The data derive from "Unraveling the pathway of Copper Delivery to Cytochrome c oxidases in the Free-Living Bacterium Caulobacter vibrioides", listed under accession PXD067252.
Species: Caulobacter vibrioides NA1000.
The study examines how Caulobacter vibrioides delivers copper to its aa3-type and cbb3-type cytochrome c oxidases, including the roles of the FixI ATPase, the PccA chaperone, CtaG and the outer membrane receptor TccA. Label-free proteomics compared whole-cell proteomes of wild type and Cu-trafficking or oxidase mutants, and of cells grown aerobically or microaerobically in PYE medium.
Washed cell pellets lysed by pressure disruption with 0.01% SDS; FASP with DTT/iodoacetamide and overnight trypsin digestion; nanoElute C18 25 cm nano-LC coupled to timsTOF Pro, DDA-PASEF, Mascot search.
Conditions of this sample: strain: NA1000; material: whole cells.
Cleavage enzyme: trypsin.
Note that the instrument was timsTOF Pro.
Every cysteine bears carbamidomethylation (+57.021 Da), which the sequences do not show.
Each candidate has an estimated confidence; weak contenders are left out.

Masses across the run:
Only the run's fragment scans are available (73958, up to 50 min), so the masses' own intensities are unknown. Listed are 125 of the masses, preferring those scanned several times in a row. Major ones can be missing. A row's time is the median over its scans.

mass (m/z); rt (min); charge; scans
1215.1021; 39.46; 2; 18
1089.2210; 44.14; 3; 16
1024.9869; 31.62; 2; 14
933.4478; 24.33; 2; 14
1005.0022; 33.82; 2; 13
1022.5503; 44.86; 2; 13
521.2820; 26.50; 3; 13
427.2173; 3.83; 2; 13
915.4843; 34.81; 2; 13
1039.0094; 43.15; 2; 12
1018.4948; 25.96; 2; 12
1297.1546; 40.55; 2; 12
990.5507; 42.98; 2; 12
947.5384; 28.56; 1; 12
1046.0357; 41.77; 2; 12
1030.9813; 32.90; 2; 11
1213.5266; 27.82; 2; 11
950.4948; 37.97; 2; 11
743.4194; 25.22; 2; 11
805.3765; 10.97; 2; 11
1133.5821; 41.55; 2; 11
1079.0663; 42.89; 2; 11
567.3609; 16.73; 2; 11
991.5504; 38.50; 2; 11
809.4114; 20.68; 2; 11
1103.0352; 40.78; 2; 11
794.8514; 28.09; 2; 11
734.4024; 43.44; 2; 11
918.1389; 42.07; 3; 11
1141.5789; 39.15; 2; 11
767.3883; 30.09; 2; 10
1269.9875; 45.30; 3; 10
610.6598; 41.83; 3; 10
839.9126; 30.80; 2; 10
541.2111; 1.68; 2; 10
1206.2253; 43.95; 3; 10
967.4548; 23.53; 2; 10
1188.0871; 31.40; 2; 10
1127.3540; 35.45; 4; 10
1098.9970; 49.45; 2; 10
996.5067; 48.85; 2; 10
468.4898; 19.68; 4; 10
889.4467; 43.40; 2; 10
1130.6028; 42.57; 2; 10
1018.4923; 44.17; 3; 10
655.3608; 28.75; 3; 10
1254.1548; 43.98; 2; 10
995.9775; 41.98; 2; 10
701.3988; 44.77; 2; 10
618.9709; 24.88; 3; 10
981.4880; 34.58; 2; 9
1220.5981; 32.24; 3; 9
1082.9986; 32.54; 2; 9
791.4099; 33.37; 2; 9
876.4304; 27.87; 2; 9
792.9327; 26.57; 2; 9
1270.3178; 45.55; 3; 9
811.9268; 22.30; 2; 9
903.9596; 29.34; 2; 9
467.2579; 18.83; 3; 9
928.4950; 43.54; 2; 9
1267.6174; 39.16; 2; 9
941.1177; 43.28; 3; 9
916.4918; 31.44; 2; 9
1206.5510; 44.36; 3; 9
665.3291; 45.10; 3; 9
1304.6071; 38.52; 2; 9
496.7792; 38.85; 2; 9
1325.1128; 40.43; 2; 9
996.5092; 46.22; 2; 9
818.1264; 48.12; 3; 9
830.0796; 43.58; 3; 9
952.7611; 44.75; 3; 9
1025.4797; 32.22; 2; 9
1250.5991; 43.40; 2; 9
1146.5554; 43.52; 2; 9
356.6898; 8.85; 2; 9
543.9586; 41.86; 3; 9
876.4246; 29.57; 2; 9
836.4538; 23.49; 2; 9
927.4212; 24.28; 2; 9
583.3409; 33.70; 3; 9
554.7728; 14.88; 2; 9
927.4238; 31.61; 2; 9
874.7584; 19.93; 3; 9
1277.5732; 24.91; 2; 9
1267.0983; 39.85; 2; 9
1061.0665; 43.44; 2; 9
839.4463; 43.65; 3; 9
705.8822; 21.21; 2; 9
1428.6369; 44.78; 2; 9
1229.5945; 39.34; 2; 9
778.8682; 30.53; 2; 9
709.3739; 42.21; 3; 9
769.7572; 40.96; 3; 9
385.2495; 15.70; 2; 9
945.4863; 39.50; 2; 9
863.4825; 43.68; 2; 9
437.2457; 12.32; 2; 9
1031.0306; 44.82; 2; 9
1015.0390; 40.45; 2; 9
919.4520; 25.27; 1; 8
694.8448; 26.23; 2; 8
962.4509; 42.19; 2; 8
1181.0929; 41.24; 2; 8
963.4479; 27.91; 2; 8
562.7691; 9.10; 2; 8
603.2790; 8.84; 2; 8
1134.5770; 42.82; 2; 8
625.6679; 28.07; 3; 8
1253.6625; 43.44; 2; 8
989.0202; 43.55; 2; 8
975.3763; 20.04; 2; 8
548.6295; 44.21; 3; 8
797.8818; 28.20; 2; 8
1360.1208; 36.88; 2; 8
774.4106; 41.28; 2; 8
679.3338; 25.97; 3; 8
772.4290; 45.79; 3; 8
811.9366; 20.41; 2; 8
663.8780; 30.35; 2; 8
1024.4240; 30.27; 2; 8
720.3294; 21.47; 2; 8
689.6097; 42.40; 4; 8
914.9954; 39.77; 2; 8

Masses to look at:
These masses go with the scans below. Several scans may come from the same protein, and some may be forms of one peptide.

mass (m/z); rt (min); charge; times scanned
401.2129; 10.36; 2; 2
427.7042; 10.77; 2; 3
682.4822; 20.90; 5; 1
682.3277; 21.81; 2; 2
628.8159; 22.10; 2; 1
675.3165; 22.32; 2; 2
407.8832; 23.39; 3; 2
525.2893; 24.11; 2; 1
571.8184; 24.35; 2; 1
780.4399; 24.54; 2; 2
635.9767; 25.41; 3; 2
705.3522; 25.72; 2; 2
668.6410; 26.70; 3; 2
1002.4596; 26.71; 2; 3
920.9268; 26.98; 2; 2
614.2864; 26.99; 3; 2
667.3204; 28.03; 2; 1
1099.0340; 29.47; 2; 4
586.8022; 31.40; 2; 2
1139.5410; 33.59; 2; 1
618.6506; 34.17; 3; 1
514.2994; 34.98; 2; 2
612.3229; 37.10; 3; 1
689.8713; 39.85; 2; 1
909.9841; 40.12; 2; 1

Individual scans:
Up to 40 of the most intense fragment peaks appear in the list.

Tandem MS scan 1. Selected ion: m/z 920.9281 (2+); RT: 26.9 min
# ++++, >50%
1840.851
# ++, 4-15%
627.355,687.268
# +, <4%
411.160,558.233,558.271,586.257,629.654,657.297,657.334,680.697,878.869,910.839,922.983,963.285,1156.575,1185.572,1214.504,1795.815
Assignment: TGDHFEPTDVDPQVQR, 0.90
Peak annotations: 627.355 (y5), 411.160 (b4), 558.233 (b5), 687.268 (b6), 1214.504 (b11), 1840.851 (prec)

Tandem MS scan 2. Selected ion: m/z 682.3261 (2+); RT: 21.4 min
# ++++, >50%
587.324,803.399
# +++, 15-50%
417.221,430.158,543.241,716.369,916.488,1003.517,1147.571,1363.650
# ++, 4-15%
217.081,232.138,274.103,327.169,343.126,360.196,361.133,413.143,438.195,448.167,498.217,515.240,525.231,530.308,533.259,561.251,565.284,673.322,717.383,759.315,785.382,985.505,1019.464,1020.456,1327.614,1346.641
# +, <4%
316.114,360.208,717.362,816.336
Assignment: SEGSSISEGIGQGR, 0.99
Peak annotations: 232.138 (y2), 360.196 (y3), 417.221 (y4), 530.308 (y5), 587.324 (y6), 716.369 (y7), 803.399 (y8), 916.488 (y9), 1003.517 (y10), 1147.571 (y12), 217.081 (b2), 274.103 (b3), 361.133 (b4), 448.167 (b5), 561.251 (b6), 785.382 (y8-H2O), 985.505 (y10-H2O), 565.284 (y12-H2O++), 343.126 (b4-H2O), 430.158 (b5-H2O), 543.241 (b6-H2O), 759.315 (b8-H2O), 816.336 (b9-H2O), 533.259 (a6), 673.322 (prec-H2O++), 1363.650 (prec)

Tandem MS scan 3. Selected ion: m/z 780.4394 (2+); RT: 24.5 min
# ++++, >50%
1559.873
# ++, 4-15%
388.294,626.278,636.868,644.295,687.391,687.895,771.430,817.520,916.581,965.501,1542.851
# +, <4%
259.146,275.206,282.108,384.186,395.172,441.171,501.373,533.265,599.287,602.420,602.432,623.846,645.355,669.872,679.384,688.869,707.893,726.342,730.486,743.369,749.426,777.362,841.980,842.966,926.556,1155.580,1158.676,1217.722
Assignment: SVTGGNQVSQTILKK, 0.99
Peak annotations: 275.206 (y2), 388.294 (y3), 501.373 (y4), 602.420 (y5), 730.486 (y6), 817.520 (y7), 916.581 (y8), 1158.676 (y10), 636.868 (y12++), 687.391 (y13++), 644.295 (b7), 743.369 (b8), 384.186 (b5-H2O), 626.278 (b7-H2O), 726.342 (b8-NH3), 1155.580 (b12-NH3), 771.430 (prec-H2O++), 1559.873 (prec), 687.895 (y13++ isotope)

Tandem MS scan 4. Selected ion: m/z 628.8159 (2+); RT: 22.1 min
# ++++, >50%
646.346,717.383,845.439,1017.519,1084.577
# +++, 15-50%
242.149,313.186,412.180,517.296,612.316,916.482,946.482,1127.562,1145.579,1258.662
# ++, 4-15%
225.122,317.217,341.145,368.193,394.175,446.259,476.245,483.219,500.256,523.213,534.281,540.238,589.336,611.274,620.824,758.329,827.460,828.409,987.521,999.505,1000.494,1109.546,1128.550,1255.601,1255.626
Assignment: GDPAAQAGLTEAR, 0.99
Peak annotations: 476.245 (y4), 589.336 (y5), 646.346 (y6), 717.383 (y7), 845.439 (y8), 916.482 (y9), 987.521 (y10), 1084.577 (y11), 341.145 (b4), 412.180 (b5), 540.238 (b6), 611.274 (b7), 828.409 (y8-NH3), 534.281 (y11-NH3++), 394.175 (b5-H2O), 523.213 (b6-NH3), 242.149 (int(AGL)), 368.193 (int(PAAQ))

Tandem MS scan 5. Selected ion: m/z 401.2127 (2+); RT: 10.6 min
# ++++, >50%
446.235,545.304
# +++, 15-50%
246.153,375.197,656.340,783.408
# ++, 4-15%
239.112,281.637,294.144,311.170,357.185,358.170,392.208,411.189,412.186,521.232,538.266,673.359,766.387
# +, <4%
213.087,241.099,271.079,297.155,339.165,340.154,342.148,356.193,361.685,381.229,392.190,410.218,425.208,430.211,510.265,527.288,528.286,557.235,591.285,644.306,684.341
Assignment: QQVAEAR, 0.95
Peak annotations: 246.153 (y2), 375.197 (y3), 446.235 (y4), 545.304 (y5), 673.359 (y6), 356.193 (b3), 357.185 (y3-H2O), 358.170 (y3-NH3), 527.288 (y5-H2O), 656.340 (y6-NH3), 239.112 (b2-H2O), 339.165 (b3-NH3), 538.266 (b5-H2O), 392.208 (prec-H2O++)

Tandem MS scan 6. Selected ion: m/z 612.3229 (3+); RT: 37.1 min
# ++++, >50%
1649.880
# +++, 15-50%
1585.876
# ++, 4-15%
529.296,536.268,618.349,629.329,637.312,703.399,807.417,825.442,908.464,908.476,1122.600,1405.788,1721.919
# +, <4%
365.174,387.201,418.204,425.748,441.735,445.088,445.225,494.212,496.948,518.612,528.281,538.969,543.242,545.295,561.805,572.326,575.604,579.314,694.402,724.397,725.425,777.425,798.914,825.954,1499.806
Assignment: GGAPM[Oxidation]GLLTLTGLTSHHR, 0.90
Peak annotations: 536.268 (y4), 637.312 (y5), 807.417 (y7), 908.464 (y8), 1122.600 (y10), 561.805 (y10++), 618.349 (y11++), 1405.788 (y13), 703.399 (y13++), 1649.880 (y15), 825.442 (y15++), 694.402 (y13-H2O++), 1585.876 (y15-CH4SO), 528.281 (int(PM[Oxidation]GLL)), 629.329 (int(PM[Oxidation]GLLT))

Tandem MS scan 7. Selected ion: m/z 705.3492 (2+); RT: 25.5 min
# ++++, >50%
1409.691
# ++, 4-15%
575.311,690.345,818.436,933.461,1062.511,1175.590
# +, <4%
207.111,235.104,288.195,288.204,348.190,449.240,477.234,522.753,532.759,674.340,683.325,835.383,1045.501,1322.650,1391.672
Assignment: SFIEDKDTGELR, 0.99
Peak annotations: 288.204 (y2), 575.311 (y5), 690.345 (y6), 818.436 (y7), 933.461 (y8), 1062.511 (y9), 1175.590 (y10), 1322.650 (y11), 235.104 (b2), 348.190 (b3), 477.234 (b4), 835.383 (b7), 522.753 (y9-H2O++), 207.111 (a2), 449.240 (a4), 1409.691 (prec)

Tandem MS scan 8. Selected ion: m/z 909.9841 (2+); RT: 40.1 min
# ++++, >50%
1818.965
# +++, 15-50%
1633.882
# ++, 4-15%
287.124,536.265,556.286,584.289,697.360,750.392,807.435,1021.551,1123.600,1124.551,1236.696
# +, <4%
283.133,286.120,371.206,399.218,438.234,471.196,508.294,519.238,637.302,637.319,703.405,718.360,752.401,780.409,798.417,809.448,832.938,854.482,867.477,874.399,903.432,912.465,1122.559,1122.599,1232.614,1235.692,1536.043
Relative to scan 6, the neutral mass is about 15.99 Da lighter. Shared peaks include that scan's y4, y5, y7, y10 and y13++. Shifted by that mass: scan 6's y15 to 1633.882.
Assignment: GGAPMGLLTLTGLTSHHR, 0.99
Peak annotations: 536.265 (y4), 637.319 (y5), 750.392 (y6), 807.435 (y7), 1021.551 (y9), 1122.599 (y10), 1235.692 (y11), 703.405 (y13++), 1633.882 (y15), 471.196 (b6), 584.289 (b7), 697.360 (b8), 798.417 (b9), 519.238 (y4-NH3), 780.409 (b9-H2O), 556.286 (a7), 1818.965 (prec), 286.120 (int(PMG))

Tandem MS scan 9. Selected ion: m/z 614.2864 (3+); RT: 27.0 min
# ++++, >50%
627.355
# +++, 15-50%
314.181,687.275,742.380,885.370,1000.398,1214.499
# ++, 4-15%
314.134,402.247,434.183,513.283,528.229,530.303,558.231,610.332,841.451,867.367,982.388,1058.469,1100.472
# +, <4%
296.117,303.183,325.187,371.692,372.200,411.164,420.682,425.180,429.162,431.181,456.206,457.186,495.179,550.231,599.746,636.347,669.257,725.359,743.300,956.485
Same neutral mass as scan 1, at another charge and at about the same time. Recurring here: that scan's b4, b5, b6, b11 and y5.
Assignment: TGDHFEPTDVDPQVQR, 0.99
Peak annotations: 303.183 (y2), 402.247 (y3), 530.303 (y4), 627.355 (y5), 314.181 (y5++), 742.380 (y6), 371.692 (y6++), 841.451 (y7), 956.485 (y8), 411.164 (b4), 558.231 (b5), 687.275 (b6), 885.370 (b8), 1000.398 (b9), 550.231 (b10++), 1214.499 (b11), 513.283 (y4-NH3), 610.332 (y5-NH3), 725.359 (y6-NH3), 669.257 (b6-H2O), 867.367 (b8-H2O), 434.183 (b8-H2O++), 982.388 (b9-H2O), 314.134 (int(PTD)), 325.187 (int(PQV)), 457.186 (int(GDHF)), 528.229 (int(PTDVD))

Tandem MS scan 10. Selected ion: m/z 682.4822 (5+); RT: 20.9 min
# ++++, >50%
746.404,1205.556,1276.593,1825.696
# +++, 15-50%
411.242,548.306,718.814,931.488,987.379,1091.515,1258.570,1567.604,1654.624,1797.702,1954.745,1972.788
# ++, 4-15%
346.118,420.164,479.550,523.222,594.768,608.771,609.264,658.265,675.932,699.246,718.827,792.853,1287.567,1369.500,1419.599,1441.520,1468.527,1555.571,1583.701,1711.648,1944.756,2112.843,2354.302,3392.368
Assignment: AGAAHDGTCSDCGHAVSGNFCANCGQPTHVHR, 0.90
Peak annotations: 411.242 (y3), 548.306 (y4), 746.404 (y6), 931.488 (y8), 1091.515 (y9), 1205.556 (y10), 1276.593 (y11), 718.814 (y12++), 479.550 (y12+++), 1583.701 (y13), 523.222 (b6), 699.246 (b14++), 1468.527 (b15), 1567.604 (b16), 1654.624 (b17), 1711.648 (b18), 1825.696 (b19), 1972.788 (b20), 658.265 (b20+++), 594.768 (y10-NH3++), 1258.570 (y11-H2O), 1419.599 (y12-NH3), 1954.745 (b20-H2O), 1797.702 (a19), 1944.756 (a20), 346.118 (int(CAN))

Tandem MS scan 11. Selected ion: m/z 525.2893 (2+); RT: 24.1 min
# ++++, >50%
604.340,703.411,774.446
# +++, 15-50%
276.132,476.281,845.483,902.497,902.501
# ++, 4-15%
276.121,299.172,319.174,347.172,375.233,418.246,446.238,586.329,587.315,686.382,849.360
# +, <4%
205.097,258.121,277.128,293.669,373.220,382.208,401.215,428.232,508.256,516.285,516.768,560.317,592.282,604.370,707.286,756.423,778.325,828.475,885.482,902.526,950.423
Assignment: FGAAVQTTVR, 0.99
Peak annotations: 375.233 (y3), 476.281 (y4), 604.340 (y5), 703.411 (y6), 774.446 (y7), 845.483 (y8), 902.501 (y9), 205.097 (b2), 276.132 (b3), 347.172 (b4), 446.238 (b5), 586.329 (y5-H2O), 587.315 (y5-NH3), 293.669 (y5-H2O++), 686.382 (y6-NH3), 885.482 (y9-NH3), 258.121 (b3-H2O), 428.232 (b5-H2O), 319.174 (a4), 418.246 (a5), 516.285 (prec-H2O++), 299.172 (int(AVQ))

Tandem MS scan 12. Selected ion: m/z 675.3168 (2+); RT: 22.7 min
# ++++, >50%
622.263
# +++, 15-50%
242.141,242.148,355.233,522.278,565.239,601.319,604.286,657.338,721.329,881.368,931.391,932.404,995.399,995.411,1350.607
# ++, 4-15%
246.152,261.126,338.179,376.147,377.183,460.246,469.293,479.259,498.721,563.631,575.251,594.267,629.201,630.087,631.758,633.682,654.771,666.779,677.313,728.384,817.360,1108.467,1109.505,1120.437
Assignment: AAVINCVGGM[Oxidation]DAR, 0.99
Peak annotations: 246.152 (y2), 565.239 (y5), 622.263 (y6), 721.329 (y7), 881.368 (y8), 995.399 (y9), 1108.467 (y10), 604.286 (y11++), 242.148 (b3), 355.233 (b4), 728.384 (b7), 817.360 (y8-CH4SO)

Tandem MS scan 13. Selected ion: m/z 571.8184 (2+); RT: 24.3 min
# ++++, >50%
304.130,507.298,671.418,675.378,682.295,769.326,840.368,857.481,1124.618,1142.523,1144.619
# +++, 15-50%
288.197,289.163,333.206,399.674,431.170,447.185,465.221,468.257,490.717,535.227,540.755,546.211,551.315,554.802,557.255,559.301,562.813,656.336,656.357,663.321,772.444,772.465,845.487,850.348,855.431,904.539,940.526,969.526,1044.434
Assignment: ERADALQALR, 0.99
Peak annotations: 671.418 (y6), 857.481 (y8), 507.298 (y9++), 656.336 (b6), 855.431 (b8), 562.813 (prec-H2O++)
Likely interfering peptide: VGM[Oxidation]ASFDMNR (2+, m/z 572.25): 289.163 (y2), 304.130 (b3), 535.227 (y4), 682.295 (y5), 769.326 (y6), 840.368 (y7)

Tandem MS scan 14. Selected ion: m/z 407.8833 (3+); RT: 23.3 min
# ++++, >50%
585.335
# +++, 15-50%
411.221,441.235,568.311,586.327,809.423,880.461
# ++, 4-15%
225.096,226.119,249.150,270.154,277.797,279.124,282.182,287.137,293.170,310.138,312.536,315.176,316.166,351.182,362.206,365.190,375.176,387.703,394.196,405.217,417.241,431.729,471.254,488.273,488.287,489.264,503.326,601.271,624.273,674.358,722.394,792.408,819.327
Assignment: PFPASHPALER, 0.99
Peak annotations: 417.241 (y3), 488.287 (y4), 585.335 (y5), 293.170 (y5++), 722.394 (y6), 809.423 (y7), 405.217 (y7++), 880.461 (y8), 489.264 (y9++), 287.137 (y2-NH3), 471.254 (y4-NH3), 568.311 (y5-NH3), 792.408 (y7-NH3), 431.729 (y8-H2O++), 394.196 (b8-H2O++), 225.096 (int(SH)), 282.182 (int(PAL)), 316.166 (int(FPA)), 411.221 (int(PALE))

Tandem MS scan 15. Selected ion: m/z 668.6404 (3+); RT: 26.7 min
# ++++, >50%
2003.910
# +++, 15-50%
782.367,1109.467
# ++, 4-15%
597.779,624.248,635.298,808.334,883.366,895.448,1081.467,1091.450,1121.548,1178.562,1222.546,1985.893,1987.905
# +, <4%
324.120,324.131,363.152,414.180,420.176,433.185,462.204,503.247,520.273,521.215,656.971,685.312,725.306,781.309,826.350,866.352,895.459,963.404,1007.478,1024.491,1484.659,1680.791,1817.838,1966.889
Assignment: DAHYHTTGPEIFDQTSGK, 0.99
Peak annotations: 520.273 (y5), 635.298 (y6), 782.367 (y7), 895.448 (y8), 1024.491 (y9), 1121.548 (y10), 1178.562 (y11), 1680.791 (y15), 1817.838 (y16), 324.131 (b3), 624.248 (b5), 725.306 (b6), 363.152 (b6++), 826.350 (b7), 883.366 (b8), 1109.467 (b10), 1222.546 (b11), 685.312 (b12++), 1484.659 (b13), 503.247 (y5-NH3), 1007.478 (y9-NH3), 808.334 (b7-H2O), 433.185 (b8-H2O++), 1091.450 (b10-H2O), 1081.467 (a10), 2003.910 (prec)

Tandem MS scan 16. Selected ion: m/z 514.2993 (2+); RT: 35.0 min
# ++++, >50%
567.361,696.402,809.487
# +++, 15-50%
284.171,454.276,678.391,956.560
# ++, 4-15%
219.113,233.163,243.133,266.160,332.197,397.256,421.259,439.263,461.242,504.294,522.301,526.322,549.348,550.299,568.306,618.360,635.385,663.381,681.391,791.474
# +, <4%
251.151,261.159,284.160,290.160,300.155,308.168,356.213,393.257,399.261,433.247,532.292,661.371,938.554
Assignment: AFLELGLHK, 0.99
Peak annotations: 284.171 (y2), 397.256 (y3), 454.276 (y4), 567.361 (y5), 696.402 (y6), 809.487 (y7), 956.560 (y8), 219.113 (b2), 332.197 (b3), 461.242 (b4), 266.160 (y2-H2O), 678.391 (y6-H2O), 791.474 (y7-H2O), 938.554 (y8-H2O), 433.247 (a4), 233.163 (int(FL-CO)), 243.133 (int(LE)), 251.151 (int(LH)), 261.159 (int(FL)), 300.155 (int(ELG))

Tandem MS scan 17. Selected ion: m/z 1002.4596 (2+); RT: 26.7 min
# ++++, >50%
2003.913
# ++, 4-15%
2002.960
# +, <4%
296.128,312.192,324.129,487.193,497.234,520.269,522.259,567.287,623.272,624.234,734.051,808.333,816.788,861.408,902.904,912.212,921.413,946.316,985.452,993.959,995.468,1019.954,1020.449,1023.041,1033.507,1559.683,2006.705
Assignment: DAHYHTTGPEIFDQTSGK, 0.60
Peak annotations: 520.269 (y5), 324.129 (b3), 487.193 (b4), 808.333 (b7-H2O), 993.959 (prec-NH3++), 2003.913 (prec)

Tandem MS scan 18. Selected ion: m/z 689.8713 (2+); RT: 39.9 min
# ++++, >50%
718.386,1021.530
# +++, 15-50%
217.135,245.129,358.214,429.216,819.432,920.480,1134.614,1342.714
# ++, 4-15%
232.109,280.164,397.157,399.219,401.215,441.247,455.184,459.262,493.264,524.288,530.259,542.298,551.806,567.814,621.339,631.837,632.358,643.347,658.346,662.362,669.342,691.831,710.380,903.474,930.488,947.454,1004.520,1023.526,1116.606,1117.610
Assignment: MLITTTPFIEGR, 0.99
Peak annotations: 621.339 (y5), 718.386 (y6), 819.432 (y7), 920.480 (y8), 1021.530 (y9), 1134.614 (y10), 567.814 (y10++), 245.129 (b2), 358.214 (b3), 459.262 (b4), 401.215 (y7-H2O++), 1116.606 (y10-H2O), 441.247 (b4-H2O), 542.298 (b5-H2O), 643.347 (b6-H2O), 217.135 (a2), 1117.610 (y10-H2O isotope)

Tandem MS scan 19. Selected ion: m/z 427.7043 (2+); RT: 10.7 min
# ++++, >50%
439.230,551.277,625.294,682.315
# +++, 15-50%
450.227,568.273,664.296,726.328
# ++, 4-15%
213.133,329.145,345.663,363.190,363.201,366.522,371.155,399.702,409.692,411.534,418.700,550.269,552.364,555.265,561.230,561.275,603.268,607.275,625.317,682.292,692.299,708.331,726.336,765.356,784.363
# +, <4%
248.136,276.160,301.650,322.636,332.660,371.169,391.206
Assignment: ATMTSSTR, 0.90 / QTGEYTR, 0.05
More than one peptide fits the precursor and some of the fragments.
Peak annotations under the best match: 363.201 (y3), 450.227 (y4), 551.277 (y5), 682.315 (y6), 664.296 (y6-H2O), 332.660 (y6-H2O++), 765.356 (y7-H2O), 561.230 (b6-H2O), 418.700 (prec-H2O++)

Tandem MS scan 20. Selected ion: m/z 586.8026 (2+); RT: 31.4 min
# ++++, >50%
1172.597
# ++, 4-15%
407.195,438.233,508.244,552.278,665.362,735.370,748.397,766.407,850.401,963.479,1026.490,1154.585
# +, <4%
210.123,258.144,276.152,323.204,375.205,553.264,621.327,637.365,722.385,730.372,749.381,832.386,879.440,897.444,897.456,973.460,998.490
Assignment: no reliable match

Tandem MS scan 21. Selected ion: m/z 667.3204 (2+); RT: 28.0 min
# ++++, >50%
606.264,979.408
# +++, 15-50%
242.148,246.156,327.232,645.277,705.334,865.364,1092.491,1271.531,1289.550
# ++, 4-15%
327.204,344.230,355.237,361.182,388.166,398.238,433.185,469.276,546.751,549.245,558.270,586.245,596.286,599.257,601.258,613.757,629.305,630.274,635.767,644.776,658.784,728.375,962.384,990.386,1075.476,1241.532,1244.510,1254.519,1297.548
Against scan 12, this peptide measures about 15.99 Da lighter. Shared peaks include scan 12's b3, b4, b7 and y2. Shifted by that mass: scan 12's y5 to 549.245, y6 to 606.264, y7 to 705.334, y8 to 865.364, y9 to 979.408.
Assignment: AAVINCVGGMDAR, 0.99
Peak annotations: 246.156 (y2), 361.182 (y3), 549.245 (y5), 606.264 (y6), 705.334 (y7), 865.364 (y8), 433.185 (y8++), 979.408 (y9), 1092.491 (y10), 546.751 (y10++), 596.286 (y11++), 242.148 (b3), 355.237 (b4), 469.276 (b5), 629.305 (b6), 728.375 (b7), 962.384 (y9-NH3), 327.204 (int(VIN)), 388.166 (int(INC)), 398.238 (int(AVIN))

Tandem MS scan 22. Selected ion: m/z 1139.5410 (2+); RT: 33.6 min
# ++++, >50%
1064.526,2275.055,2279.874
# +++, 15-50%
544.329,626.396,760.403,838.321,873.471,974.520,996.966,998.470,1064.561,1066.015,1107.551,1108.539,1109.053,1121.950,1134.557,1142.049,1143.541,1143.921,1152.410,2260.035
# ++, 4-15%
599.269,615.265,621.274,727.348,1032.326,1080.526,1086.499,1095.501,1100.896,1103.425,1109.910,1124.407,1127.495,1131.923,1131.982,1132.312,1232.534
Assignment: WVSEAAQM[Oxidation]AEGGATLSEGQLAR, 0.60
Peak annotations: 544.329 (y5), 760.403 (y7), 873.471 (y8), 974.520 (y9), 996.966 (y20++)

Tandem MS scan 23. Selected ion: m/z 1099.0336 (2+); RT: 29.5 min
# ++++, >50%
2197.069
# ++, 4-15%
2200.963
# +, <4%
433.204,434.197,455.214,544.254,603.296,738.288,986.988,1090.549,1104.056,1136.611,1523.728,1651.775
Assignment: SHHALGANSFIEDKDTGELR, 0.60
Peak annotations: 1523.728 (y13), 1651.775 (y15), 986.988 (y18++), 603.296 (b6), 2197.069 (prec)

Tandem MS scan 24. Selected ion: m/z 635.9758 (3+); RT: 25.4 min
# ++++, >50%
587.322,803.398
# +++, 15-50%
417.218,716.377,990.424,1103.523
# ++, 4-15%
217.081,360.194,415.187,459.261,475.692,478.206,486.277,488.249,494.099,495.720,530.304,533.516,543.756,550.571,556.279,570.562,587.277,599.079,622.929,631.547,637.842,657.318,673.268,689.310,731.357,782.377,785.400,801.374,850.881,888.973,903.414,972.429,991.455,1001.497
Relative to scan 2, this peptide measures about 542.27 Da heavier. Shared peaks include that scan's y3, y4, y5, y6, y7 and y8. Shifted by that mass: scan 2's b4 to 903.414 (b9 here), b5 to 990.424 (b10 here), b6 to 1103.523 (b11 here).
Assignment: DGELKSEGSSISEGIGQGR, 0.99
Peak annotations: 360.194 (y3), 417.218 (y4), 530.304 (y5), 587.322 (y6), 716.377 (y7), 803.398 (y8), 415.187 (b4), 903.414 (b9), 990.424 (b10), 495.720 (b10++), 1103.523 (b11), 785.400 (y8-H2O), 972.429 (b10-H2O), 543.756 (b11-NH3++), 587.277 (b12-NH3++), 217.081 (int(SE))

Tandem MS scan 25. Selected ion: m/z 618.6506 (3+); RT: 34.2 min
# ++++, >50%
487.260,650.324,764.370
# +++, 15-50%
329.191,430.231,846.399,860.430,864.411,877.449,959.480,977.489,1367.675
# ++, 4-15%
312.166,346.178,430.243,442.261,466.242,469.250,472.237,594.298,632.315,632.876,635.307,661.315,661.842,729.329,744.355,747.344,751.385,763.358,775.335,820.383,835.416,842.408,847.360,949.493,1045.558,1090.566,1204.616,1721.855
Assignment: no confident match

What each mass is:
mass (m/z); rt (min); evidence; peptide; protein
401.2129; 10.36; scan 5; QQVAEAR; Zinc ribbon domain protein (A0A0H3CA43)
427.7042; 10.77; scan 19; ATMTSSTR; Uncharacterized protein (A0A0H3CB42)
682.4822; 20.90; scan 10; AGAAHDGTCSDCGHAVSGNFCANCGQPTHVHR; Zinc ribbon domain protein (A0A0H3CA43)
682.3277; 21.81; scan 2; SEGSSISEGIGQGR; Cysteine synthase (A0A0H3C9I7)
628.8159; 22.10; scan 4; GDPAAQAGLTEAR; Zinc ribbon domain protein (A0A0H3CA43)
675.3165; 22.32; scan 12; AAVINCVGGM[Oxidation]DAR; DEAD-box RNA helicase-like protein (A0A0H3C896)
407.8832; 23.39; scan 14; PFPASHPALER; DEAD-box RNA helicase-like protein (A0A0H3C896)
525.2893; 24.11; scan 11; FGAAVQTTVR; DEAD-box RNA helicase-like protein (A0A0H3C896)
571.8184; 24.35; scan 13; ERADALQALR; DEAD-box RNA helicase-like protein (A0A0H3C896)
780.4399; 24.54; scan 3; SVTGGNQVSQTILKK; Zinc ribbon domain protein (A0A0H3CA43)
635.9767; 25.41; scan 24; DGELKSEGSSISEGIGQGR; Cysteine synthase (A0A0H3C9I7)
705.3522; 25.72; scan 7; SFIEDKDTGELR; rpmF
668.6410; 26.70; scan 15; DAHYHTTGPEIFDQTSGK; Cysteine synthase (A0A0H3C9I7)
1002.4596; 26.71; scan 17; DAHYHTTGPEIFDQTSGK (uncertain); Cysteine synthase (A0A0H3C9I7), if the peptide is right
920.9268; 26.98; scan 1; TGDHFEPTDVDPQVQR; Uncharacterized protein (A0A0H3CB42)
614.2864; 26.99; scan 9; TGDHFEPTDVDPQVQR; Uncharacterized protein (A0A0H3CB42)
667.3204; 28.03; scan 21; AAVINCVGGMDAR; DEAD-box RNA helicase-like protein (A0A0H3C896)
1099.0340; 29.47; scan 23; SHHALGANSFIEDKDTGELR (uncertain); rpmF, if the peptide is right
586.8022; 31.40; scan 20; unknown; -
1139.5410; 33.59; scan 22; WVSEAAQM[Oxidation]AEGGATLSEGQLAR (uncertain); Uncharacterized protein (A0A0H3CB42), if the peptide is right
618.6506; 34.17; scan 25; unknown; -
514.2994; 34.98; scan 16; AFLELGLHK; Acetyltransferase (A0A0H3C9M8)
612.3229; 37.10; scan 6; GGAPM[Oxidation]GLLTLTGLTSHHR; Acetyltransferase (A0A0H3C9M8)
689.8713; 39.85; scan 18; MLITTTPFIEGR; CCNA_02462
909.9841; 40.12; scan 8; GGAPMGLLTLTGLTSHHR; Acetyltransferase (A0A0H3C9M8)

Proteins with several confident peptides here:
- Scans 1, 9 and 19: 2 peptides of Uncharacterized protein (CCNA_02105, A0A0H3CB42). These scans cover residues 2-9 and 11-26 of its 128 residues. Scan 22 may belong here too.
- Scans 2, 15 and 24: 3 peptides of Cysteine synthase (CCNA_01493, A0A0H3C9I7). These scans cover residues 159-176 and 222-240 of its 332 residues. Scan 17 may belong here too.
- Scans 3, 4, 5 and 10: 4 peptides of Zinc ribbon domain protein (CCNA_02211, A0A0H3CA43). These scans cover residues 27-58, 152-158, 170-182 and 234-248 of its 380 residues.
- Scans 6, 8 and 16: 2 peptides of Acetyltransferase (CCNA_01531, A0A0H3C9M8). These scans cover residues 60-77 and 107-115 of its 184 residues.
- Scans 11, 12, 13, 14 and 21: 4 peptides of DEAD-box RNA helicase-like protein (CCNA_01546, A0A0H3C896). These scans cover residues 2-12, 102-114, 281-290 and 526-535 of its 741 residues.